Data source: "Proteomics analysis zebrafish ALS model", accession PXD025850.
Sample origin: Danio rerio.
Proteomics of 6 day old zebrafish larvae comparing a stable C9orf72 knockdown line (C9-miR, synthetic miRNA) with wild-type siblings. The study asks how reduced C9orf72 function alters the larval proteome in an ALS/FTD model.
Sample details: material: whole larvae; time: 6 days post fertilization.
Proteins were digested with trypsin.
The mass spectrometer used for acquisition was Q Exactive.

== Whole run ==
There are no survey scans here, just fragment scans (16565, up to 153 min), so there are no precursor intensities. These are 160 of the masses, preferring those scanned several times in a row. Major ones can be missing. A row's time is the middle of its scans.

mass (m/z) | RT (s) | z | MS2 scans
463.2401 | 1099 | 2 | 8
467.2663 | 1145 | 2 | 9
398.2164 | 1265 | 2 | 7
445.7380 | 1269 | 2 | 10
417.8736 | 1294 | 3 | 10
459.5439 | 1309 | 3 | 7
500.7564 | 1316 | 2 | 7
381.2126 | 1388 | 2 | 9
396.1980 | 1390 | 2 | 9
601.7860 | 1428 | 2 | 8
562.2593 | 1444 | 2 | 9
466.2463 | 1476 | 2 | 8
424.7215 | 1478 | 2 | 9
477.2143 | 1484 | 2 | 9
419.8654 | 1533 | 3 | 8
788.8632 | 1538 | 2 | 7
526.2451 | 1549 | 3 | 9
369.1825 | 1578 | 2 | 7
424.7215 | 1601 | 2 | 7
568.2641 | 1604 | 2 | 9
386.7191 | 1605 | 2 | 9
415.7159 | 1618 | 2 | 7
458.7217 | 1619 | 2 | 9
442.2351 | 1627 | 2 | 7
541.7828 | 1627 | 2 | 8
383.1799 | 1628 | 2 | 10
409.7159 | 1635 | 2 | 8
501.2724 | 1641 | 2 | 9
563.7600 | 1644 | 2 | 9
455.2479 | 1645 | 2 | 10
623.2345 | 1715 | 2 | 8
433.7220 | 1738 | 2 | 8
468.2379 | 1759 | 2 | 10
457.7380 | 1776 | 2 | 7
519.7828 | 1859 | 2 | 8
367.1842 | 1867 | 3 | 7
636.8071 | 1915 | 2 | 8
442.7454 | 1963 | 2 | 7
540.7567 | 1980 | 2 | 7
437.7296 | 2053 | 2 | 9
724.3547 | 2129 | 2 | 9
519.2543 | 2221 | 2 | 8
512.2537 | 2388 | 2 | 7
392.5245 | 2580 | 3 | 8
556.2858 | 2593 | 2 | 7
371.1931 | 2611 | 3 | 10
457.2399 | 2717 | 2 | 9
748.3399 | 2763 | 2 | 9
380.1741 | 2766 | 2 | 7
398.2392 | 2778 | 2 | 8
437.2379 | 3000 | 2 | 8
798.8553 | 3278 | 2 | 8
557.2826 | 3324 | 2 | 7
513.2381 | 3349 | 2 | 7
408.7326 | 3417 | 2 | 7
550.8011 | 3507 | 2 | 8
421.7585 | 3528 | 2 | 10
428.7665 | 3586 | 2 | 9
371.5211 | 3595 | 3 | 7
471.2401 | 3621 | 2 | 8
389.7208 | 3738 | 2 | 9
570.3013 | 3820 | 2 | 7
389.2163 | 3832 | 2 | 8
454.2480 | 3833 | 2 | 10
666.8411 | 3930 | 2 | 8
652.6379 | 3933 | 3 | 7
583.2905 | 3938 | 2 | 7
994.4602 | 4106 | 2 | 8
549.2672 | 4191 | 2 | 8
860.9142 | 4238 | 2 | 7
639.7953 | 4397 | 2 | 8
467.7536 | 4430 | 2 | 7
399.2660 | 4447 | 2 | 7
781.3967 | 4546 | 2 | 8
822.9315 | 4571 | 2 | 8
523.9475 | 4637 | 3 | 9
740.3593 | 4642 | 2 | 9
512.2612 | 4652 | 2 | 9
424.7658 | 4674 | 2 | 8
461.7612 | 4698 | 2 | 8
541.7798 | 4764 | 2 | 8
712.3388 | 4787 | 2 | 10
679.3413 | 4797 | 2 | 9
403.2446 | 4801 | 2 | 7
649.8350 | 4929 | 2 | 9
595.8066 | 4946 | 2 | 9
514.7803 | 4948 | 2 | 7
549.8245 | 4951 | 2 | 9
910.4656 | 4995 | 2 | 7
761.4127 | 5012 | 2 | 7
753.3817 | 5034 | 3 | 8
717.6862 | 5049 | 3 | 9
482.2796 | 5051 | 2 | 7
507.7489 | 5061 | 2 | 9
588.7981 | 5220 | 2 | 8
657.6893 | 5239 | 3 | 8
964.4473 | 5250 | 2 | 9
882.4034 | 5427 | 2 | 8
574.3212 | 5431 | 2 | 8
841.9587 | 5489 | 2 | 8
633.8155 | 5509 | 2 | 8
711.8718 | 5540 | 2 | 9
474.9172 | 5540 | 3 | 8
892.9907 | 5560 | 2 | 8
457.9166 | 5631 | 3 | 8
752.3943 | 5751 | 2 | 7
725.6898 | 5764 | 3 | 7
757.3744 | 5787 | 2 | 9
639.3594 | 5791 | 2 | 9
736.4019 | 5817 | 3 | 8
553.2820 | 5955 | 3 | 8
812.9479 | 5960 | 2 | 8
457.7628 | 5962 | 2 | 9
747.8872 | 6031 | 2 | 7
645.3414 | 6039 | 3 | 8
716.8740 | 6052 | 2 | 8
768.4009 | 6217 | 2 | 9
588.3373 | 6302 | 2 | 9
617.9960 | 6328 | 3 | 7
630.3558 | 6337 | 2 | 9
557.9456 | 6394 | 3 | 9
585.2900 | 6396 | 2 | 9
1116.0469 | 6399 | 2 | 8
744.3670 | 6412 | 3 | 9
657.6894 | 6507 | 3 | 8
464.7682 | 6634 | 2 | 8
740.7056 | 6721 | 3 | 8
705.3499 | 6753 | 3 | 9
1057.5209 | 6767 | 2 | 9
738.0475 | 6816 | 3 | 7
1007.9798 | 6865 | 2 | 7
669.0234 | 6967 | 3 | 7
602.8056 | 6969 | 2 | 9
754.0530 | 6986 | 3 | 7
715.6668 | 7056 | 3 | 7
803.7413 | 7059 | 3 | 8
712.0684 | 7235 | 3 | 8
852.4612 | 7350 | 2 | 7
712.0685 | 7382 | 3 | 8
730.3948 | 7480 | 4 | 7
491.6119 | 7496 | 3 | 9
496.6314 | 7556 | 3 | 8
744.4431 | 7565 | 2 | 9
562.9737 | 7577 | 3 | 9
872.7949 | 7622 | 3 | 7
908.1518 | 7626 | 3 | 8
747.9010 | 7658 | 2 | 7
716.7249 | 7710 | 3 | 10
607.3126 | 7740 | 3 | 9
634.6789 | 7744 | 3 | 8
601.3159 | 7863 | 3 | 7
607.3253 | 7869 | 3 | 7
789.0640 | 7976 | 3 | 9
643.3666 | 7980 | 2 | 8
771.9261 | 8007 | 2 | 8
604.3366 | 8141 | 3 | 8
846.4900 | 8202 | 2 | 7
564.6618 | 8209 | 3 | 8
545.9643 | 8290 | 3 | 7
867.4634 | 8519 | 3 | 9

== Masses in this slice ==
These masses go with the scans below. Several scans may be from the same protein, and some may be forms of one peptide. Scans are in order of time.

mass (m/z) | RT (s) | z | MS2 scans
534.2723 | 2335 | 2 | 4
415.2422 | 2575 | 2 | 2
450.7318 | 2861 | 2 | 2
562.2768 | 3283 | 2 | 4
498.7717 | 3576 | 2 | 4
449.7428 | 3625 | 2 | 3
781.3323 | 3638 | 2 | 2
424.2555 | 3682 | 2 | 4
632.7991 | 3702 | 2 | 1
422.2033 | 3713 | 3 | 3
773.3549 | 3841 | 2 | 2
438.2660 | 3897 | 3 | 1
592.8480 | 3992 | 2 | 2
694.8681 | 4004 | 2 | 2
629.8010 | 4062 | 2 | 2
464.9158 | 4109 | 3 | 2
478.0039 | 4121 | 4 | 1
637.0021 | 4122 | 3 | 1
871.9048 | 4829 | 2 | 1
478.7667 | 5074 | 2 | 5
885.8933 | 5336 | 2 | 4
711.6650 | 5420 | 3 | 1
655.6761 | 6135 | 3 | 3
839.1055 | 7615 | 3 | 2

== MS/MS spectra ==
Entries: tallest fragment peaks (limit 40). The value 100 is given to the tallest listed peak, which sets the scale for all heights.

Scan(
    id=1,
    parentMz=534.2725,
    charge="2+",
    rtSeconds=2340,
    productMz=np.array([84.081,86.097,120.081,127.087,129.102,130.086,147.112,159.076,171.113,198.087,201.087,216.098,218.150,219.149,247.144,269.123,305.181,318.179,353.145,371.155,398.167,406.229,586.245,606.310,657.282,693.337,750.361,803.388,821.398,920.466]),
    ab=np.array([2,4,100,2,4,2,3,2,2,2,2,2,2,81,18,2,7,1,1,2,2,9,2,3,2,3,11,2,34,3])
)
Ions assigned:
* 84.081 = K-NH3 immonium
* 120.081 = F immonium
* 129.102 = y1-H2O
* 130.086 = y1-NH3
* 147.112 = y1
* 159.076 = int SA
* 171.113 = int VA
* 198.087 = int AGS-H2O
* 201.087 = int AE
* 216.098 = int AGS
* 218.150 = y2
* 219.149 = a2
* 247.144 = b2
* 305.181 = y3
* 318.179 = b3
* 406.229 = y4
* 606.310 = y6
* 693.337 = y7
* 750.361 = y8
* 803.388 = y9-H2O
* 821.398 = y9
* 920.466 = y10
Peptide: FVAGSAETSAK
Certainty: 0.99
Not ruled out: none found
Source protein: Titin isoform X4 (ttn.1, A0AC58GHI6)

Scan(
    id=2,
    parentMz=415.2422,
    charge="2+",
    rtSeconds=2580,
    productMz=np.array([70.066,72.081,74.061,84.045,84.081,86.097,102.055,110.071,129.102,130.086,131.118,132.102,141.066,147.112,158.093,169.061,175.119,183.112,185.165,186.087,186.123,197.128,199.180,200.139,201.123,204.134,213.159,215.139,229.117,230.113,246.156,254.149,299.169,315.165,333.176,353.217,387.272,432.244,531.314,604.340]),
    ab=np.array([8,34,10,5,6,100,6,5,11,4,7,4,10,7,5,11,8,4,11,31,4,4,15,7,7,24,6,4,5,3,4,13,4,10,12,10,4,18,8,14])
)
Ions assigned:
* 72.081 = V immonium
* 84.045 = E-H2O immonium
* 84.081 = K-NH3 immonium
* 86.097 = L/I immonium
* 102.055 = E immonium
* 129.102 = y1-H2O
* 130.086 = y1-NH3
* 147.112 = y1
* 158.093 = a2
* 169.061 = b2-NH3
* 185.165 = int LV-CO
* 186.087 = b2
* 186.123 = y2-H2O
* 201.123 = int VE-CO
* 204.134 = y2
* 213.159 = int LV
* 229.117 = int VE
* 299.169 = b3
* 315.165 = y3-H2O
* 333.176 = y3
* 432.244 = y4
* 531.314 = y5
Peptide: ANLVVEGK
Certainty: 0.99
Not ruled out: none found
Source protein: Titin isoform X4 (ttn.1, A0AC58GHI6)

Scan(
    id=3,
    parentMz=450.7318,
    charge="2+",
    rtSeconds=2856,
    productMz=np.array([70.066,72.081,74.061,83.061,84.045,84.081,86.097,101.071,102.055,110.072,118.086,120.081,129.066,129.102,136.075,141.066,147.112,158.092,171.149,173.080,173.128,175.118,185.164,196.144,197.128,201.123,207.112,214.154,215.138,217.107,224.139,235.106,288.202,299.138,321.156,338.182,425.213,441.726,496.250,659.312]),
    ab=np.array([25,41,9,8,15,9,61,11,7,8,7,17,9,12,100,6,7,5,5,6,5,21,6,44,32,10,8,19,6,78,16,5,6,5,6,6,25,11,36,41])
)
Ions assigned:
* 84.045 = Q-NH3 immonium
* 86.097 = L/I immonium
* 101.071 = a1
* 136.075 = Y immonium
* 158.092 = y1-NH3
* 175.118 = y1
* 207.112 = int YA-CO
* 214.154 = a2
* 224.139 = b2-H2O
* 235.106 = int YA
* 321.156 = y2-NH3
* 338.182 = y2
* 425.213 = y3
* 441.726 = precursor-H2O^2
* 496.250 = y4
* 659.312 = y5
Peptide: QLYASYR
Certainty: 0.99
Not ruled out: none found
Source protein: Titin isoform X4 (ttn.1, A0AC58GHI6)

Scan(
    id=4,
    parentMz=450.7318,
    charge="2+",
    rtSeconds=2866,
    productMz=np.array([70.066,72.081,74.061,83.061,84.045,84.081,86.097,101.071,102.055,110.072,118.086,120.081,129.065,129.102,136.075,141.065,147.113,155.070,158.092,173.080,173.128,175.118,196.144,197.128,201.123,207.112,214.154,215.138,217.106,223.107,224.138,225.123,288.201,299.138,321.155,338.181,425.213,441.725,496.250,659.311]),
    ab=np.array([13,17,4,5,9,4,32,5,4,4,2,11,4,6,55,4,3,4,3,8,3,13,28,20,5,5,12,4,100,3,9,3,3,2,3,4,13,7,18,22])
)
Same precursor as scan 3 and at about the same time. Shared peaks include scan 3's y1, y2, y3, y4 and y5.
Ions assigned:
* 84.045 = Q-NH3 immonium
* 86.097 = L/I immonium
* 101.071 = a1
* 136.075 = Y immonium
* 158.092 = y1-NH3
* 175.118 = y1
* 214.154 = a2
* 224.138 = b2-H2O
* 225.123 = b2-NH3
* 321.155 = y2-NH3
* 338.181 = y2
* 425.213 = y3
* 441.725 = precursor-H2O^2
* 496.250 = y4
* 659.311 = y5
Peptide: QLYASYR
Certainty: 0.99
Not ruled out: none found
Source protein: Titin isoform X4 (ttn.1, A0AC58GHI6)

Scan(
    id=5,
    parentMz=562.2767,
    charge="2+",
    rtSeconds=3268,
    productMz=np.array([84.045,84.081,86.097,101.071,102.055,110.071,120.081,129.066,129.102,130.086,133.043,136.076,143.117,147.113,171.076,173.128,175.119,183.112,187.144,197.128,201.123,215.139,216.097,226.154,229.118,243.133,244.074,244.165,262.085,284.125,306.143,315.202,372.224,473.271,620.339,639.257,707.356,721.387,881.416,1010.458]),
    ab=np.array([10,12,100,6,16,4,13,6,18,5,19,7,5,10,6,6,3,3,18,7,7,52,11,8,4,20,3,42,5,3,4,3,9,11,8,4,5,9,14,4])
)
Ions assigned:
* 84.045 = E-H2O immonium
* 84.081 = K-NH3 immonium
* 86.097 = L/I immonium
* 101.071 = int GA-CO
* 102.055 = E immonium
* 120.081 = F immonium
* 129.066 = int GA
* 129.102 = y1-H2O
* 130.086 = y1-NH3
* 133.043 = C(cam) immonium
* 147.113 = y1
* 215.139 = a2
* 226.154 = y2-H2O
* 243.133 = b2
* 244.074 = int C[Carbamidomethyl]T-H2O
* 244.165 = y2
* 262.085 = int C[Carbamidomethyl]T
* 306.143 = int FTG
* 315.202 = y3
* 372.224 = y4
* 473.271 = y5
* 620.339 = y6
* 721.387 = y7
* 881.416 = y8
* 1010.458 = y9
Peptide: LEC[Carbamidomethyl]TFTGAPK
Certainty: 0.99
Not ruled out: none found
Source protein: Titin isoform X4 (ttn.1, A0AC58GHI6)

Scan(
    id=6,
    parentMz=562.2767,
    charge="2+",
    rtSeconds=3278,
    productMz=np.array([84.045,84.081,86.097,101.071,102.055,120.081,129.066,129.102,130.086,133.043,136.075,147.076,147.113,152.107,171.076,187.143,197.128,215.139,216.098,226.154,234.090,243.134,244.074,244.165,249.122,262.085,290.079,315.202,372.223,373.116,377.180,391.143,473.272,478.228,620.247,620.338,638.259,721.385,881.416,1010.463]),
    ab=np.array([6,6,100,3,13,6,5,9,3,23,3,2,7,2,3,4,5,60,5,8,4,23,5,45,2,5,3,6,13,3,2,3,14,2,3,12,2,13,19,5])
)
Same precursor as scan 5 and at about the same time. Shared peaks include that scan's y2, y3, y4, y5, y6, y7, y8 and y9.
Ions assigned:
* 84.045 = E-H2O immonium
* 84.081 = K-NH3 immonium
* 86.097 = L/I immonium
* 101.071 = int GA-CO
* 102.055 = E immonium
* 120.081 = F immonium
* 129.066 = int GA
* 129.102 = y1-H2O
* 130.086 = y1-NH3
* 133.043 = C(cam) immonium
* 147.113 = y1
* 215.139 = a2
* 226.154 = y2-H2O
* 234.090 = int C[Carbamidomethyl]T-CO
* 243.134 = b2
* 244.074 = int C[Carbamidomethyl]T-H2O
* 244.165 = y2
* 249.122 = int TF
* 262.085 = int C[Carbamidomethyl]T
* 290.079 = int EC[Carbamidomethyl]
* 315.202 = y3
* 372.223 = y4
* 377.180 = int FTGA
* 473.272 = y5
* 620.338 = y6
* 721.385 = y7
* 881.416 = y8
* 1010.463 = y9
Peptide: LEC[Carbamidomethyl]TFTGAPK
Certainty: 0.99
Not ruled out: none found
Source protein: Titin isoform X4 (ttn.1, A0AC58GHI6)

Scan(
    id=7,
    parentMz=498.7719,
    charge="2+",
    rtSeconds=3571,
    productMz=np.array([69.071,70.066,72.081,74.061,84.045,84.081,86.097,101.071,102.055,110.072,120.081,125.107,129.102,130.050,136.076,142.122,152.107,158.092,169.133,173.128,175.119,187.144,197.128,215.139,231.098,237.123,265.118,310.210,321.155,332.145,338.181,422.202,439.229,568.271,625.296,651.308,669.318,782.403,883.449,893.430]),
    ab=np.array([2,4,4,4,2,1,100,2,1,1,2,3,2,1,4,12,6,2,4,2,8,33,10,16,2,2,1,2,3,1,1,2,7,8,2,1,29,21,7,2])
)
Ions assigned:
* 74.061 = T immonium
* 84.045 = E-H2O immonium
* 86.097 = L/I immonium
* 102.055 = E immonium
* 136.076 = Y immonium
* 158.092 = y1-NH3
* 175.119 = y1
* 187.144 = a2
* 197.128 = b2-H2O
* 215.139 = b2
* 231.098 = int TE
* 237.123 = int TY-CO
* 265.118 = int TY
* 310.210 = b3-H2O
* 321.155 = y2-NH3
* 332.145 = int TET
* 338.181 = y2
* 422.202 = y3-NH3
* 439.229 = y3
* 568.271 = y4
* 651.308 = y5-H2O
* 669.318 = y5
* 782.403 = y6
* 883.449 = y7
Peptide: LTITETYR
Certainty: 0.99
Not ruled out: none found
Source protein: Titin isoform X4 (ttn.1, A0AC58GHI6)

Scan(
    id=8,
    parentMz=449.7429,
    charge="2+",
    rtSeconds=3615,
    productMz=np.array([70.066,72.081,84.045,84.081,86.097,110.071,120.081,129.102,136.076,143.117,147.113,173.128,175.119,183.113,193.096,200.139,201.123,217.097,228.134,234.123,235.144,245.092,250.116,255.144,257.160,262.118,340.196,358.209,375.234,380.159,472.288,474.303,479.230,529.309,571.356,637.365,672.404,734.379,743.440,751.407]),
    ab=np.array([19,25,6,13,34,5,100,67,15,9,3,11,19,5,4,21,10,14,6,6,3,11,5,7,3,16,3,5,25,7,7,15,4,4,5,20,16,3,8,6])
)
Ions assigned:
* 72.081 = V immonium
* 120.081 = F immonium
* 136.076 = Y immonium
* 173.128 = int VT-CO
* 175.119 = y1
* 183.113 = int VT-H2O
* 201.123 = int VT
* 234.123 = a2
* 245.092 = b2-NH3
* 257.160 = y2-NH3
* 262.118 = b2
* 358.209 = y3-NH3
* 375.234 = y3
* 474.303 = y4
* 637.365 = y5
* 734.379 = y6-NH3
* 751.407 = y6
Peptide: FNYVTVR
Certainty: 0.99
Not ruled out: none found
Source protein: Titin isoform X4 (ttn.1, A0AC58GHI6)

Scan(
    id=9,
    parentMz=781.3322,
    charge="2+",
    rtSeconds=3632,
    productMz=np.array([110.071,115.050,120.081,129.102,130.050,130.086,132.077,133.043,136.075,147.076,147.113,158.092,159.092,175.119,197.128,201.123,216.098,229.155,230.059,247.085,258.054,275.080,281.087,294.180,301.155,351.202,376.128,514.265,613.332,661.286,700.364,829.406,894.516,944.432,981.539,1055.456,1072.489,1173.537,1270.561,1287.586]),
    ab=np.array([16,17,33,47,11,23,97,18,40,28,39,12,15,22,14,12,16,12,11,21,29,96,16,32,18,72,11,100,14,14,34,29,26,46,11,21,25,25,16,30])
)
Ions assigned:
* 120.081 = F immonium
* 129.102 = y1-H2O
* 130.086 = y1-NH3
* 133.043 = C(cam) immonium
* 136.075 = Y immonium
* 147.113 = y1
* 216.098 = int NT
* 247.085 = a2
* 258.054 = b2-NH3
* 275.080 = b2
* 294.180 = y2
* 351.202 = y3
* 376.128 = int C[Carbamidomethyl]NT
* 514.265 = y4
* 613.332 = y5
* 700.364 = y6
* 829.406 = y7
* 944.432 = y8
* 1055.456 = y9-NH3
* 1072.489 = y9
* 1173.537 = y10
* 1270.561 = y11-NH3
* 1287.586 = y11
Peptide: NC[Carbamidomethyl]NTQDESVYGFK
Certainty: 0.99
Not ruled out: none found
Source protein: Titin isoform X4 (ttn.1, A0AC58GHI6)

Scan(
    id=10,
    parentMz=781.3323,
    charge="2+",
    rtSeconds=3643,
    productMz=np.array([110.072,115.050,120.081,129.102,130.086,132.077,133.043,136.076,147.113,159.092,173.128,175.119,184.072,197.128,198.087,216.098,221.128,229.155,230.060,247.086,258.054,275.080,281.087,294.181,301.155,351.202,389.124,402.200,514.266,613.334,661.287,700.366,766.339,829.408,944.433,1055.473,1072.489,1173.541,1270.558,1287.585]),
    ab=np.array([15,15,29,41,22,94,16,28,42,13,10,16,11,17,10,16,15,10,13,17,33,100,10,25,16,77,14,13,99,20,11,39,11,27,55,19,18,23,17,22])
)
Same precursor as scan 9 and at about the same time. The peaks in common include scan 9's y4, y5, y6, y7, y8, y9, y10 and y11.
Ions assigned:
* 120.081 = F immonium
* 129.102 = y1-H2O
* 130.086 = y1-NH3
* 133.043 = C(cam) immonium
* 136.076 = Y immonium
* 147.113 = y1
* 198.087 = int NT-H2O
* 216.098 = int NT
* 247.086 = a2
* 258.054 = b2-NH3
* 275.080 = b2
* 294.181 = y2
* 351.202 = y3
* 389.124 = b3
* 514.266 = y4
* 613.334 = y5
* 700.366 = y6
* 829.408 = y7
* 944.433 = y8
* 1055.473 = y9-NH3
* 1072.489 = y9
* 1173.541 = y10
* 1270.558 = y11-NH3
* 1287.585 = y11
Peptide: NC[Carbamidomethyl]NTQDESVYGFK
Certainty: 0.99
Not ruled out: none found
Source protein: Titin isoform X4 (ttn.1, A0AC58GHI6)

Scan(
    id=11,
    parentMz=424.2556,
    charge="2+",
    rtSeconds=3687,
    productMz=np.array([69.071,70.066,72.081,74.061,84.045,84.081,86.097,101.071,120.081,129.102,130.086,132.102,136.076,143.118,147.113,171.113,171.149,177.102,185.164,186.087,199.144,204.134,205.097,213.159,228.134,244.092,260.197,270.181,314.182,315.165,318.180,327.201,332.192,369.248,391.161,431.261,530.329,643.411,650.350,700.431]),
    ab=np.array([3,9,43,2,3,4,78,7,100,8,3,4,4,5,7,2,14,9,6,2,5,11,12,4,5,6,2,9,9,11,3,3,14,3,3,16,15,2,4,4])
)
Ions assigned:
* 72.081 = V immonium
* 84.045 = Q-NH3 immonium
* 84.081 = K-NH3 immonium
* 86.097 = L/I immonium
* 101.071 = Q immonium
* 120.081 = F immonium
* 129.102 = y1-H2O
* 130.086 = y1-NH3
* 143.118 = int GI-CO
* 147.113 = y1
* 171.113 = int GI
* 171.149 = int VV-CO
* 177.102 = a2
* 185.164 = int IV-CO
* 186.087 = int QG
* 199.144 = int VV
* 204.134 = y2
* 205.097 = b2
* 213.159 = int IV
* 228.134 = int VQ
* 270.181 = int GIV
* 314.182 = y3-H2O
* 315.165 = y3-NH3
* 318.180 = b3
* 327.201 = int VVQ
* 332.192 = y3
* 369.248 = int GIVV
* 431.261 = y4
* 530.329 = y5
* 643.411 = y6
* 700.431 = y7
Peptide: FGIVVQGK
Certainty: 0.99
Not ruled out: none found
Source protein: Titin isoform X4 (ttn.1, A0AC58GHI6)

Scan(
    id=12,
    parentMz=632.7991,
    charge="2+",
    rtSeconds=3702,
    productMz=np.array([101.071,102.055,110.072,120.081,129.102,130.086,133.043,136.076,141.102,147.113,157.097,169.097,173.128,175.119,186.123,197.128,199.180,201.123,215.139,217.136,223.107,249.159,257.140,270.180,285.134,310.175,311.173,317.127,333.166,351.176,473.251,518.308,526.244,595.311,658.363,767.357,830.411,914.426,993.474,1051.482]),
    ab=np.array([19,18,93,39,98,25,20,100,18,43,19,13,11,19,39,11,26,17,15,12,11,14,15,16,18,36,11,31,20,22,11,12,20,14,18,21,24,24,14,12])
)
Ions assigned:
* 102.055 = E immonium
* 110.072 = H immonium
* 120.081 = F immonium
* 129.102 = y1-H2O
* 130.086 = y1-NH3
* 136.076 = Y immonium
* 147.113 = y1
* 157.097 = int VG
* 186.123 = a2
* 257.140 = int HF-CO
* 285.134 = int HF
* 310.175 = y2
* 333.166 = b3-H2O
* 351.176 = b3
* 526.244 = y9^2
* 595.311 = y5
* 767.357 = y7
* 914.426 = y8
* 1051.482 = y9
Peptide: NVHFGDVGEYK
Certainty: 0.99
Not ruled out: none found
Source protein: Titin isoform X4 (ttn.1, A0AC58GHI6)

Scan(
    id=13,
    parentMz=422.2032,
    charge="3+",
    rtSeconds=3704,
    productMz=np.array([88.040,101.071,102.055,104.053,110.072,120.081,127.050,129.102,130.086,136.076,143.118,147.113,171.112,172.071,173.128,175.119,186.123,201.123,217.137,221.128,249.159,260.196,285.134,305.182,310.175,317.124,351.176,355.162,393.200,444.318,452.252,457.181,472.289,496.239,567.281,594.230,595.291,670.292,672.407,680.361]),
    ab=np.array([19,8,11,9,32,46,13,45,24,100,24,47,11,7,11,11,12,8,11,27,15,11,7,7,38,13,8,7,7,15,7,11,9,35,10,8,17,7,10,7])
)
The same neutral mass as scan 12, in a different charge state and at about the same time. The peaks in common include scan 12's b3, y1 and y2.
Ions assigned:
* 88.040 = D immonium
* 102.055 = E immonium
* 110.072 = H immonium
* 120.081 = F immonium
* 129.102 = y1-H2O
* 130.086 = y1-NH3
* 136.076 = Y immonium
* 147.113 = y1
* 186.123 = a2
* 285.134 = int HF
* 310.175 = y2
* 351.176 = b3
* 457.181 = int HFGD
* 496.239 = y4
* 670.292 = b6
Peptide: NVHFGDVGEYK
Certainty: 0.99
Not ruled out: none found
Source protein: Titin isoform X4 (ttn.1, A0AC58GHI6)

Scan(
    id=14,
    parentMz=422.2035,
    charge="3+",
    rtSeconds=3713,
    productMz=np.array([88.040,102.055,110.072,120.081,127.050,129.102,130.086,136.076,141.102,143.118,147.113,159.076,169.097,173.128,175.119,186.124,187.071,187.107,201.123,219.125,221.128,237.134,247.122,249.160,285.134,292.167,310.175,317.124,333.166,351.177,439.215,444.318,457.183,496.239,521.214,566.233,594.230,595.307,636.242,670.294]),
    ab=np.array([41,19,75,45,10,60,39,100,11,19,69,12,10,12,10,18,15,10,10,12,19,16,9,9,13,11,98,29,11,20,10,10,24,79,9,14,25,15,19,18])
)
The same precursor as scan 13 and at about the same time. Shared peaks include that scan's b3, b6, y1, y2 and y4.
Ions assigned:
* 88.040 = D immonium
* 102.055 = E immonium
* 110.072 = H immonium
* 120.081 = F immonium
* 129.102 = y1-H2O
* 130.086 = y1-NH3
* 136.076 = Y immonium
* 147.113 = y1
* 159.076 = int GE-CO
* 186.124 = a2
* 187.071 = int GE
* 237.134 = int VH
* 285.134 = int HF
* 292.167 = y2-H2O
* 310.175 = y2
* 333.166 = b3-H2O
* 351.177 = b3
* 439.215 = y3
* 457.183 = int HFGD
* 496.239 = y4
* 595.307 = y5
* 670.294 = b6
Peptide: NVHFGDVGEYK
Certainty: 0.99
Not ruled out: none found
Source protein: Titin isoform X4 (ttn.1, A0AC58GHI6)

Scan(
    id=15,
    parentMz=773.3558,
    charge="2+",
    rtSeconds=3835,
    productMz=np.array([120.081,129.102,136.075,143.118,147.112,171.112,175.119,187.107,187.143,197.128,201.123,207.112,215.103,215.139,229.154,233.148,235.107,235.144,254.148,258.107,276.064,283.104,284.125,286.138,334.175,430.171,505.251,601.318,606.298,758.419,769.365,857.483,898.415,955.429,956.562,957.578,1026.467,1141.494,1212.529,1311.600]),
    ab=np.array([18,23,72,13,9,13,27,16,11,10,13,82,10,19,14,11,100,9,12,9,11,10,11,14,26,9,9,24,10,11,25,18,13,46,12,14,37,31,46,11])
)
Ions assigned:
* 136.075 = Y immonium
* 143.118 = int VA-CO
* 171.112 = int VA
* 175.119 = y1
* 207.112 = a2
* 235.107 = b2
* 258.107 = int ADA
* 286.138 = int VAD
* 334.175 = b3
* 505.251 = y4
* 606.298 = y5
* 769.365 = y6
* 898.415 = y7
* 955.429 = y8
* 1026.467 = y9
* 1141.494 = y10
* 1212.529 = y11
* 1311.600 = y12
Peptide: AYVADAGEYTC[Carbamidomethyl]VAR
Certainty: 0.99
Not ruled out: none found
Source protein: Titin isoform X4 (ttn.1, A0AC58GHI6)

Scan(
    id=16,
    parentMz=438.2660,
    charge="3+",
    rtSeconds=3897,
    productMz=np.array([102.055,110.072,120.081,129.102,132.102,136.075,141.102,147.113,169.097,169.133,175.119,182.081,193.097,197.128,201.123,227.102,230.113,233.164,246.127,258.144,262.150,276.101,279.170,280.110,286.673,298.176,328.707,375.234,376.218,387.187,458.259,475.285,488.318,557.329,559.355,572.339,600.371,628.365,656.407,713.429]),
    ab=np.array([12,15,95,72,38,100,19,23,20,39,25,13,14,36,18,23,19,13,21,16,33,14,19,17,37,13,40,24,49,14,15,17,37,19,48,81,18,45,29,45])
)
Ions assigned:
* 129.102 = y1-H2O
* 147.113 = y1
* 258.144 = y2-NH3
* 279.170 = b5^2
* 286.673 = y5^2
* 298.176 = int PVT
* 376.218 = y3
* 387.187 = int TDVA
* 458.259 = b4
* 475.285 = y4
* 557.329 = b5
* 572.339 = y5
* 600.371 = a6
* 628.365 = b6
Peptide: KLTDVAIPVTQK
Certainty: 0.99
Not ruled out: none found
Source protein: Titin isoform X4 (ttn.1, A0AC58GHI6)

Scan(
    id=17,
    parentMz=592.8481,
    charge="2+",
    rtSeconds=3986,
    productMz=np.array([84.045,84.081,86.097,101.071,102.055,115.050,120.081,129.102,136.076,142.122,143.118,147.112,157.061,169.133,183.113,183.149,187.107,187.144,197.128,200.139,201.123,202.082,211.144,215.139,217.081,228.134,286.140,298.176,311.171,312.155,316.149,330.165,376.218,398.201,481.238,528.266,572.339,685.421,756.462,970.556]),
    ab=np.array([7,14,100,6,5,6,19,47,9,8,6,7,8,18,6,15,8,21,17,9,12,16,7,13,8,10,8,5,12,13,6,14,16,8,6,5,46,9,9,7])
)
Compared with scan 16, this peptide measures about 128.09 Da lighter. Shared peaks include scan 16's y1, y3 and y5. Moved by the same mass: scan 16's b4 to 330.165 (b3 here).
Ions assigned:
* 84.045 = Q-NH3 immonium
* 84.081 = K-NH3 immonium
* 86.097 = L/I immonium
* 101.071 = Q immonium
* 129.102 = y1-H2O
* 147.112 = y1
* 183.113 = int VT-H2O
* 183.149 = int IP-CO
* 187.144 = a2
* 197.128 = b2-H2O
* 201.123 = int VT
* 211.144 = int IP
* 215.139 = b2
* 217.081 = int TD
* 286.140 = int DVA
* 298.176 = int PVT
* 312.155 = b3-H2O
* 316.149 = int TDV
* 330.165 = b3
* 376.218 = y3
* 572.339 = y5
* 685.421 = y6
* 756.462 = y7
* 970.556 = y9
Peptide: LTDVAIPVTQK
Certainty: 0.99
Not ruled out: none found
Source protein: Titin isoform X4 (ttn.1, A0AC58GHI6)

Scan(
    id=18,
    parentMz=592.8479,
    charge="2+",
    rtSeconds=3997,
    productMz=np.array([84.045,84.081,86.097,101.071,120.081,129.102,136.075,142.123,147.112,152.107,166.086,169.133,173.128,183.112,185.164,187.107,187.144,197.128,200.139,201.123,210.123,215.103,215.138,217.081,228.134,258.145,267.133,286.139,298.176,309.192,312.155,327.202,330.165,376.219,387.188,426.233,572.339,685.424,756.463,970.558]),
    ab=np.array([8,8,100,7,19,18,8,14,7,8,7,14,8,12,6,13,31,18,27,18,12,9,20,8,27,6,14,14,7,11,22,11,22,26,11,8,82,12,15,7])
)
Same precursor as scan 17 and at about the same time. The peaks in common include that scan's b2, b3, y1, y3, y5, y6, y7 and y9.
Ions assigned:
* 84.045 = Q-NH3 immonium
* 84.081 = K-NH3 immonium
* 86.097 = L/I immonium
* 101.071 = Q immonium
* 129.102 = y1-H2O
* 147.112 = y1
* 173.128 = int VT-CO
* 183.112 = int VT-H2O
* 187.107 = int DV-CO
* 187.144 = a2
* 197.128 = b2-H2O
* 201.123 = int VT
* 215.103 = int DV
* 215.138 = b2
* 217.081 = int TD
* 258.145 = y2-NH3
* 286.139 = int DVA
* 298.176 = int PVT
* 312.155 = b3-H2O
* 330.165 = b3
* 376.219 = y3
* 387.188 = int TDVA
* 426.233 = int PVTQ
* 572.339 = y5
* 685.424 = y6
* 756.463 = y7
* 970.558 = y9
Peptide: LTDVAIPVTQK
Certainty: 0.99
Not ruled out: none found
Source protein: Titin isoform X4 (ttn.1, A0AC58GHI6)

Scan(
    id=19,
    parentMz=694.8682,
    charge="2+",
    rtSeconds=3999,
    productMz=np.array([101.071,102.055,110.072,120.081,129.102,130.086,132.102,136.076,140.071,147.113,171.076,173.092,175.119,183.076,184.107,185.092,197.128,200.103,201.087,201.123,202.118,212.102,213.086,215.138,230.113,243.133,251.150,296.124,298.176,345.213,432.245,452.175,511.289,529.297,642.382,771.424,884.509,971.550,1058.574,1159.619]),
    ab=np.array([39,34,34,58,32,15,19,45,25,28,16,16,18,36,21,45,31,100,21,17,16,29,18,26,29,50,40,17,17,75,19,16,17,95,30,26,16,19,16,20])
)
Ions assigned:
* 101.071 = a1
* 102.055 = E immonium
* 129.102 = y1-H2O
* 130.086 = y1-NH3
* 147.113 = y1
* 185.092 = int PS
* 201.123 = int SL
* 202.118 = a2
* 212.102 = b2-H2O
* 213.086 = b2-NH3
* 215.138 = int LE-CO
* 230.113 = b2
* 243.133 = int LE
* 298.176 = int LPS
* 345.213 = y3
* 432.245 = y4
* 511.289 = y5-H2O
* 529.297 = y5
* 642.382 = y6
* 771.424 = y7
* 884.509 = y8
* 1058.574 = y10
* 1159.619 = y11
Peptide: QTTSSLELPSPTK
Certainty: 0.99
Not ruled out: none found
Source protein: Titin isoform X4 (ttn.1, A0AC58GHI6)

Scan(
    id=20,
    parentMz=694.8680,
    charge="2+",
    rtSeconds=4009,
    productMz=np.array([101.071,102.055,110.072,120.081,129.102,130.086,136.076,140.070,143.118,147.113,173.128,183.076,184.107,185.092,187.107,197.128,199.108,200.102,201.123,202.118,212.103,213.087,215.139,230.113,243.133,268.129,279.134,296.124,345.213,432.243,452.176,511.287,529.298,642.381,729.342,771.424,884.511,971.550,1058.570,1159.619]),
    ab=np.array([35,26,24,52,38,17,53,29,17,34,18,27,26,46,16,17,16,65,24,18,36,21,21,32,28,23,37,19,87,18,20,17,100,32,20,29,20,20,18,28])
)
The same precursor as scan 19 and at about the same time. Shared peaks include that scan's y3, y4, y5, y6, y7, y8, y10 and y11.
Ions assigned:
* 101.071 = a1
* 102.055 = E immonium
* 129.102 = y1-H2O
* 130.086 = y1-NH3
* 147.113 = y1
* 173.128 = int SL-CO
* 185.092 = int PS
* 199.108 = int PT
* 201.123 = int SL
* 202.118 = a2
* 212.103 = b2-H2O
* 213.087 = b2-NH3
* 215.139 = int LE-CO
* 230.113 = b2
* 243.133 = int LE
* 345.213 = y3
* 432.243 = y4
* 511.287 = y5-H2O
* 529.298 = y5
* 642.381 = y6
* 729.342 = b7-H2O
* 771.424 = y7
* 884.511 = y8
* 1058.570 = y10
* 1159.619 = y11
Peptide: QTTSSLELPSPTK
Certainty: 0.99
Not ruled out: none found
Source protein: Titin isoform X4 (ttn.1, A0AC58GHI6)

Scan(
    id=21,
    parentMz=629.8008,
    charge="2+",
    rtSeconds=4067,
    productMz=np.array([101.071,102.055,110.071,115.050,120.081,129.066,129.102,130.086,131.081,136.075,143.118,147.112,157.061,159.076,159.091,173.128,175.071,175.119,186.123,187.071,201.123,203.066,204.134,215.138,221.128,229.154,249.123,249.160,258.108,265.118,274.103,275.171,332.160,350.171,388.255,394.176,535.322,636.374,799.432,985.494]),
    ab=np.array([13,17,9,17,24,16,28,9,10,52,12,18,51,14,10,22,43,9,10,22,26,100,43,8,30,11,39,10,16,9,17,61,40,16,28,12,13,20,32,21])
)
Ions assigned:
* 101.071 = int AG-CO
* 102.055 = E immonium
* 120.081 = F immonium
* 129.066 = int AG
* 129.102 = y1-H2O
* 130.086 = y1-NH3
* 136.075 = Y immonium
* 147.112 = y1
* 159.076 = int DA-CO
* 175.071 = a2
* 186.123 = y2-H2O
* 187.071 = int DA
* 203.066 = b2
* 204.134 = y2
* 221.128 = int TF-CO
* 249.123 = int TF
* 258.108 = int AGE
* 265.118 = int YT
* 274.103 = b3
* 275.171 = y3
* 388.255 = y4
* 535.322 = y5
* 636.374 = y6
* 799.432 = y7
* 985.494 = y9
Peptide: SDAGEYTFIAGK
Certainty: 0.99
Not ruled out: none found
Source protein: Titin isoform X4 (ttn.1, A0AC58GHI6)

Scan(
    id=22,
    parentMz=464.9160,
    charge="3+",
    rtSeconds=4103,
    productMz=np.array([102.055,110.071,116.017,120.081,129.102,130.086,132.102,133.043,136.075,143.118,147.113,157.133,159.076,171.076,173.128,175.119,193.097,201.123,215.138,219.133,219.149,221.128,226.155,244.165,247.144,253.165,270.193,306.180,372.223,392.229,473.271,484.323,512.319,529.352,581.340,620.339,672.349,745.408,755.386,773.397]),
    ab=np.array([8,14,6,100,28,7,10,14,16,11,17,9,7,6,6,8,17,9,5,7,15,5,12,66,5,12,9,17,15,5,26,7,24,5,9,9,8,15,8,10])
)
Against scan 5, this peptide measures about 269.19 Da heavier. Recurring here: that scan's y1, y2, y4, y5 and y6. Moved by the same mass: scan 5's b2 to 512.319 (b4 here).
Ions assigned:
* 102.055 = E immonium
* 120.081 = F immonium
* 129.102 = y1-H2O
* 130.086 = y1-NH3
* 133.043 = C(cam) immonium
* 147.113 = y1
* 159.076 = int TG
* 226.155 = y2-H2O
* 244.165 = y2
* 253.165 = b2-NH3
* 270.193 = b2
* 372.223 = y4
* 473.271 = y5
* 484.323 = a4
* 512.319 = b4
* 620.339 = y6
* 672.349 = b5
* 755.386 = b6-H2O
* 773.397 = b6
Peptide: LRLEC[Carbamidomethyl]TFTGAPK
Certainty: 0.99
Not ruled out: none found
Source protein: Titin isoform X4 (ttn.1, A0AC58GHI6)

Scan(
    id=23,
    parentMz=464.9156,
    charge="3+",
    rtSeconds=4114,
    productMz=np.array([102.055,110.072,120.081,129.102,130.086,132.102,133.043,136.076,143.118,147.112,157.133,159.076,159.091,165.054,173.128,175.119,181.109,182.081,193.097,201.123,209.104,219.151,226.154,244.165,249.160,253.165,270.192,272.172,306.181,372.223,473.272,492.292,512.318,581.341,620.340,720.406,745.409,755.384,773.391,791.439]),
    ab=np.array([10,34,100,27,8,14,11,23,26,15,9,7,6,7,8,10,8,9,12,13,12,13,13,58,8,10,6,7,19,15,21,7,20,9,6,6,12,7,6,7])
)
Same precursor as scan 22 and at about the same time. Recurring here: scan 22's b2, b4, b6, y1, y2, y4, y5 and y6.
Ions assigned:
* 102.055 = E immonium
* 120.081 = F immonium
* 129.102 = y1-H2O
* 130.086 = y1-NH3
* 133.043 = C(cam) immonium
* 147.112 = y1
* 159.076 = int TG
* 226.154 = y2-H2O
* 244.165 = y2
* 253.165 = b2-NH3
* 270.192 = b2
* 372.223 = y4
* 473.272 = y5
* 512.318 = b4
* 620.340 = y6
* 755.384 = b6-H2O
* 773.391 = b6
Peptide: LRLEC[Carbamidomethyl]TFTGAPK
Certainty: 0.99
Not ruled out: none found
Source protein: Titin isoform X4 (ttn.1, A0AC58GHI6)

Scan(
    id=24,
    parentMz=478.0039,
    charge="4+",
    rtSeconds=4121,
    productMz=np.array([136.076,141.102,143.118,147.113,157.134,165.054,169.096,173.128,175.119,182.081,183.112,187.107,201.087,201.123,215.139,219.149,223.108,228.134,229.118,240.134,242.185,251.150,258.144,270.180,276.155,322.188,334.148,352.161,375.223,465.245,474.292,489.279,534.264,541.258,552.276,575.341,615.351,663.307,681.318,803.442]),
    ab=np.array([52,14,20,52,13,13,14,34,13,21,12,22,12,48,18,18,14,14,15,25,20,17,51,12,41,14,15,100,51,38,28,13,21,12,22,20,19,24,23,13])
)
Ions assigned:
* 141.102 = int PA-CO
* 147.113 = y1
* 169.096 = int PA
* 173.128 = int IS-CO
* 183.112 = int IS-H2O
* 187.107 = a2
* 201.087 = int AE
* 201.123 = int IS
* 215.139 = int IT
* 229.118 = int DI
* 251.150 = int HI
* 258.144 = y2-H2O
* 276.155 = y2
* 334.148 = b3-H2O
* 352.161 = b3
* 375.223 = y3
* 465.245 = b4
* 474.292 = y4
* 534.264 = b5-H2O
* 541.258 = int PAEKD
* 552.276 = b5
* 575.341 = y5
* 663.307 = b6-H2O
* 681.318 = b6
Peptide: DVHISEPAEKDITVVEK
Certainty: 0.99
Not ruled out: none found
Source protein: Titin isoform X4 (ttn.1, A0AC58GHI6)

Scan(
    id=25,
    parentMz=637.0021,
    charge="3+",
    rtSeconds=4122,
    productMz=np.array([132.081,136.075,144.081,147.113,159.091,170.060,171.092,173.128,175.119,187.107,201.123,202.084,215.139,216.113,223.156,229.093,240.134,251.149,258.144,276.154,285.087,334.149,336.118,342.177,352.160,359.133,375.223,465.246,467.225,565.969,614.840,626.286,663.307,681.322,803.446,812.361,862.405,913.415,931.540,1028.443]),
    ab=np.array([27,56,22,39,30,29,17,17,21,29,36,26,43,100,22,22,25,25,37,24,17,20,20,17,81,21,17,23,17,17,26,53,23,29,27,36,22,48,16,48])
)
The same neutral mass as scan 24, at another charge and at about the same time. Shared peaks include that scan's b3, b4, b6, y1, y2 and y3.
Ions assigned:
* 147.113 = y1
* 187.107 = a2
* 258.144 = y2-H2O
* 276.154 = y2
* 334.149 = b3-H2O
* 352.160 = b3
* 375.223 = y3
* 465.246 = b4
* 467.225 = int HISE
* 614.840 = y11^2
* 663.307 = b6-H2O
* 681.322 = b6
* 803.446 = y7
* 931.540 = y8
Peptide: DVHISEPAEKDITVVEK
Certainty: 0.99
Not ruled out: none found
Source protein: Titin isoform X4 (ttn.1, A0AC58GHI6)

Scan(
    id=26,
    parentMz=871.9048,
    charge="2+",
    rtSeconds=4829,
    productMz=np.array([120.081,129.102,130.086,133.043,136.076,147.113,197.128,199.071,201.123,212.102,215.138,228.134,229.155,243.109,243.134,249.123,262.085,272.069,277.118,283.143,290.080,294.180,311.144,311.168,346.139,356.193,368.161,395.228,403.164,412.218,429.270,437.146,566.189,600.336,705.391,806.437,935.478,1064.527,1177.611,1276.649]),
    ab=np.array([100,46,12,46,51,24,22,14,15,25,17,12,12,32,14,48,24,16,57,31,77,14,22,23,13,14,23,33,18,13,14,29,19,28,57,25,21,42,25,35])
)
Ions assigned:
* 120.081 = F immonium
* 129.102 = y1-H2O
* 130.086 = y1-NH3
* 133.043 = C(cam) immonium
* 147.113 = y1
* 201.123 = int VT
* 212.102 = int PN
* 215.138 = int EI-CO
* 243.134 = int EI
* 249.123 = a2
* 262.085 = int EC[Carbamidomethyl]-CO
* 272.069 = int EC[Carbamidomethyl]-H2O
* 277.118 = b2
* 290.080 = int EC[Carbamidomethyl]
* 294.180 = y2
* 311.168 = int PNV
* 395.228 = y3
* 403.164 = int C[Carbamidomethyl]EI
* 412.218 = int TPNV
* 437.146 = b3
* 566.189 = b4
* 705.391 = y6
* 806.437 = y7
* 935.478 = y8
* 1064.527 = y9
* 1177.611 = y10
Peptide: FEC[Carbamidomethyl]EIEETPNVTFK
Certainty: 0.99
Not ruled out: none found
Source protein: Titin isoform X4 (ttn.1, A0AC58GHI6)

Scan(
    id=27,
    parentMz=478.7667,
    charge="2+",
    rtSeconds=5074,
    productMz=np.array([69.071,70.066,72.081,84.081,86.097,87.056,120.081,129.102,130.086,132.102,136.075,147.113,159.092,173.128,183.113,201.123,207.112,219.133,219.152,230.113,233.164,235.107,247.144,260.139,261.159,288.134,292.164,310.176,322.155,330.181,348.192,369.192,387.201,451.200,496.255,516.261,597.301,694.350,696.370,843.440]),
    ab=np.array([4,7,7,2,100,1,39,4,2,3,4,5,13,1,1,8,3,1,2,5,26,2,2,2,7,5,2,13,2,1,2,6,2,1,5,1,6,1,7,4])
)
Ions assigned:
* 72.081 = V immonium
* 84.081 = K-NH3 immonium
* 86.097 = L/I immonium
* 120.081 = F immonium
* 129.102 = y1-H2O
* 130.086 = y1-NH3
* 136.075 = Y immonium
* 147.113 = y1
* 159.092 = W immonium
* 173.128 = int VT-CO
* 183.113 = int VT-H2O
* 201.123 = int VT
* 233.164 = a2
* 247.144 = int FV
* 260.139 = int TW-CO
* 261.159 = b2
* 288.134 = int TW
* 292.164 = y2-H2O
* 310.176 = y2
* 330.181 = int FVT-H2O
* 348.192 = int FVT
* 369.192 = int VTW-H2O
* 387.201 = int VTW
* 451.200 = int TWY
* 496.255 = y3
* 597.301 = y4
* 696.370 = y5
* 843.440 = y6
Peptide: IFVTWYK
Certainty: 0.99
Not ruled out: none found
Source protein: Titin isoform X4 (ttn.1, A0AC58GHI6)

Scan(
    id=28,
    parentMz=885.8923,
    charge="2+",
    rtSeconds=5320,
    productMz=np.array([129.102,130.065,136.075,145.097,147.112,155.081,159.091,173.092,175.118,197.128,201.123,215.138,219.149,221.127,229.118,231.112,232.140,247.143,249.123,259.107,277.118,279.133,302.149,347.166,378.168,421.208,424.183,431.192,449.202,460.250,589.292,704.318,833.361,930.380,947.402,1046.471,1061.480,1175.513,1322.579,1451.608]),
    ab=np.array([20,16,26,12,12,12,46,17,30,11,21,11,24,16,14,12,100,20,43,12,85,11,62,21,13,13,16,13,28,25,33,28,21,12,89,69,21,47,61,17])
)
Ions assigned:
* 145.097 = a2
* 155.081 = b2-H2O
* 173.092 = b2
* 175.118 = y1
* 201.123 = int EV-CO
* 221.127 = int TF-CO
* 229.118 = int EV
* 231.112 = int TF-H2O
* 232.140 = y2
* 249.123 = int TF
* 259.107 = int FE-H2O
* 277.118 = int FE
* 302.149 = b3-H2O
* 347.166 = y3
* 378.168 = int TFE
* 421.208 = a4
* 424.183 = int FEF
* 431.192 = b4-H2O
* 449.202 = b4
* 460.250 = y4
* 589.292 = y5
* 704.318 = y6
* 833.361 = y7
* 930.380 = y8-NH3
* 947.402 = y8
* 1046.471 = y9
* 1175.513 = y10
* 1322.579 = y11
Peptide: ATFEFEVNEDEIDGR
Certainty: 0.99
Not ruled out: none found
Source protein: Titin isoform X4 (ttn.1, A0AC58GHI6)

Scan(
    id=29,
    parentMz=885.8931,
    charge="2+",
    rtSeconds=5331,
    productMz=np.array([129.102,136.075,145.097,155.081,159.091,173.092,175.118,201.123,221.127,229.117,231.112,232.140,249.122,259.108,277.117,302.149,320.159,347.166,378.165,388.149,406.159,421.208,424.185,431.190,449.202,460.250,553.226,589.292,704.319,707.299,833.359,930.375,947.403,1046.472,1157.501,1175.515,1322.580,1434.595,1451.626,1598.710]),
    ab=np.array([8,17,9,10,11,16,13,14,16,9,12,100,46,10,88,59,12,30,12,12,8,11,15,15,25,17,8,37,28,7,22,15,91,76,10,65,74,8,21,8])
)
The same precursor as scan 28 and at about the same time. Shared peaks include scan 28's y4, y5, y6, y7, y8, y9, y10 and y11.
Ions assigned:
* 145.097 = a2
* 155.081 = b2-H2O
* 173.092 = b2
* 175.118 = y1
* 201.123 = int EV-CO
* 221.127 = int TF-CO
* 229.117 = int EV
* 231.112 = int TF-H2O
* 232.140 = y2
* 249.122 = int TF
* 259.108 = int FE-H2O
* 277.117 = int FE
* 302.149 = b3-H2O
* 320.159 = b3
* 347.166 = y3
* 378.165 = int TFE
* 388.149 = int EFE-H2O
* 406.159 = int EFE
* 421.208 = a4
* 424.185 = int FEF
* 431.190 = b4-H2O
* 449.202 = b4
* 460.250 = y4
* 553.226 = int FEFE
* 589.292 = y5
* 704.319 = y6
* 707.299 = b6-H2O
* 833.359 = y7
* 930.375 = y8-NH3
* 947.403 = y8
* 1046.472 = y9
* 1157.501 = y10-H2O
* 1175.515 = y10
* 1322.580 = y11
* 1434.595 = y12-NH3
* 1451.626 = y12
Peptide: ATFEFEVNEDEIDGR
Certainty: 0.99
Not ruled out: none found
Source protein: Titin isoform X4 (ttn.1, A0AC58GHI6)

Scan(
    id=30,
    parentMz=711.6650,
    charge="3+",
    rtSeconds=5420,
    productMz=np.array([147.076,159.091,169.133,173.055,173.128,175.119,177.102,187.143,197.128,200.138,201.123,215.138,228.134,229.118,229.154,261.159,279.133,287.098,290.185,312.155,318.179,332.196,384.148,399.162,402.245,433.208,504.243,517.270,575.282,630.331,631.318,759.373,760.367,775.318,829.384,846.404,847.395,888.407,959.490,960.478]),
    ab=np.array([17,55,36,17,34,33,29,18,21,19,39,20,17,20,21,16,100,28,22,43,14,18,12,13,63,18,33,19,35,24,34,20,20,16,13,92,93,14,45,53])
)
Ions assigned:
* 173.055 = b2
* 175.119 = y1
* 228.134 = int GAV
* 287.098 = b3
* 312.155 = int PVD
* 384.148 = b4
* 402.245 = y4
* 630.331 = y6
* 759.373 = y7
* 829.384 = y8-NH3
* 846.404 = y8
* 959.490 = y9
Peptide: DGNPVDFSDNILSENNGAVR
Certainty: 0.90
Not ruled out: none found
Source protein: Titin isoform X4 (ttn.1, A0AC58GHI6)

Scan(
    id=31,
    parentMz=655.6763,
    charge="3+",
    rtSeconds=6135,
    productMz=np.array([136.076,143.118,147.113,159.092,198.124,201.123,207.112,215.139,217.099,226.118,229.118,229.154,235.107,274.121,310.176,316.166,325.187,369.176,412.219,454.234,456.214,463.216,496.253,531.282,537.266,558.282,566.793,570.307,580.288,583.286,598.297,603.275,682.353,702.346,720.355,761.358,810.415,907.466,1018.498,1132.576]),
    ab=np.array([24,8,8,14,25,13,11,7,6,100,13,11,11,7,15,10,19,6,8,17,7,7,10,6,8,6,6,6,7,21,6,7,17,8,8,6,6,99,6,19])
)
Ions assigned:
* 136.076 = Y immonium
* 147.113 = y1
* 159.092 = W immonium
* 198.124 = int PQ-CO
* 201.123 = int VT
* 207.112 = a2
* 217.099 = b2-H2O
* 226.118 = int PQ
* 229.118 = int VE
* 235.107 = b2
* 310.176 = y2
* 316.166 = b3-H2O
* 325.187 = int PQV
* 412.219 = int PQVS
* 454.234 = y7^2
* 463.216 = b4
* 496.253 = y3
* 558.282 = y9-NH3^2
* 566.793 = y9^2
* 583.286 = y4
* 598.297 = int PQVSW
* 682.353 = y5
* 702.346 = b7-H2O
* 720.355 = b7
* 761.358 = int PQVSWY
* 810.415 = y6
* 907.466 = y7
* 1018.498 = y8-NH3
* 1132.576 = y9
Peptide: FSVEVTGIPQPQVSWYK
Certainty: 0.99
Not ruled out: none found
Source protein: Titin isoform X4 (ttn.1, A0AC58GHI6)

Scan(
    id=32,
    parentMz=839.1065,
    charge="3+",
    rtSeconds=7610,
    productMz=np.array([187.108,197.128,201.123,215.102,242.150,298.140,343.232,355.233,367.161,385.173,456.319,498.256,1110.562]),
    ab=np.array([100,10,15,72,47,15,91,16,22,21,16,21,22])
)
Ions assigned:
* 187.108 = a2
* 197.128 = int PV
* 201.123 = int VT
* 215.102 = b2
* 242.150 = int LGA
* 298.140 = b3-H2O
* 343.232 = y3
* 355.233 = int LLGA
* 385.173 = b4-H2O
* 456.319 = y4
* 498.256 = b5-H2O
* 1110.562 = y10
Peptide: DVTSLLGATASFELSLSHDDIPVK
Certainty: 0.60
Not ruled out: none found
Source protein: Titin isoform X4 (ttn.1, A0AC58GHI6), if the peptide is right

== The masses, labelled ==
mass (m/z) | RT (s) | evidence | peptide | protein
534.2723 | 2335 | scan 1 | FVAGSAETSAK | ttn.1
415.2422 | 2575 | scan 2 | ANLVVEGK | ttn.1
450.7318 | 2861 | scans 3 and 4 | QLYASYR | ttn.1
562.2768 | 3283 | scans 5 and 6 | LEC[Carbamidomethyl]TFTGAPK | ttn.1
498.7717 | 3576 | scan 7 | LTITETYR | ttn.1
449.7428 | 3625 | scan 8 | FNYVTVR | ttn.1
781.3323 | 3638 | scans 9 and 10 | NC[Carbamidomethyl]NTQDESVYGFK | ttn.1
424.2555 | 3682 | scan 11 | FGIVVQGK | ttn.1
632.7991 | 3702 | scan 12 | NVHFGDVGEYK | ttn.1
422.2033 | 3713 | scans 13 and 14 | NVHFGDVGEYK | ttn.1
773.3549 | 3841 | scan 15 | AYVADAGEYTC[Carbamidomethyl]VAR | ttn.1
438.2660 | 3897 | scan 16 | KLTDVAIPVTQK | ttn.1
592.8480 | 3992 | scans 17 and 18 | LTDVAIPVTQK | ttn.1
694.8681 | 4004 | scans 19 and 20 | QTTSSLELPSPTK | ttn.1
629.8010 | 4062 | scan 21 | SDAGEYTFIAGK | ttn.1
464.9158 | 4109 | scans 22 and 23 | LRLEC[Carbamidomethyl]TFTGAPK | ttn.1
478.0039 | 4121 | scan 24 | DVHISEPAEKDITVVEK | ttn.1
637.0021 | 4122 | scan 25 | DVHISEPAEKDITVVEK | ttn.1
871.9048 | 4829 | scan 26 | FEC[Carbamidomethyl]EIEETPNVTFK | ttn.1
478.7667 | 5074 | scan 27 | IFVTWYK | ttn.1
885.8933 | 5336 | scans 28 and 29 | ATFEFEVNEDEIDGR | ttn.1
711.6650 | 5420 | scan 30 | DGNPVDFSDNILSENNGAVR | ttn.1
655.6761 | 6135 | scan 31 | FSVEVTGIPQPQVSWYK | ttn.1
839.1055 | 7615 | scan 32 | DVTSLLGATASFELSLSHDDIPVK (uncertain) | ttn.1, if the peptide is right

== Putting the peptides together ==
- Scans 1, 2, 3, 4, 5, 6, 7, 8, 9, 10, 11, 12, 13, 14, 15, 16, 17, 18, 19, 20, 21, 22, 23, 24, 25, 26, 27, 28, 29, 30 and 31: 21 peptides of Titin isoform X4 (ttn.1, A0AC58GHI6). These scans cover residues 2083-2102, 2196-2208, 2355-2362, 2457-2478, 2566-2590, 2593-2607, 2622-2628, 2633-2652, 2686-2702, 2834-2847, 2899-2912, 2932-2944, 3068-3098 and 3102-3108 of its 27519 residues. Scan 32 may belong here too.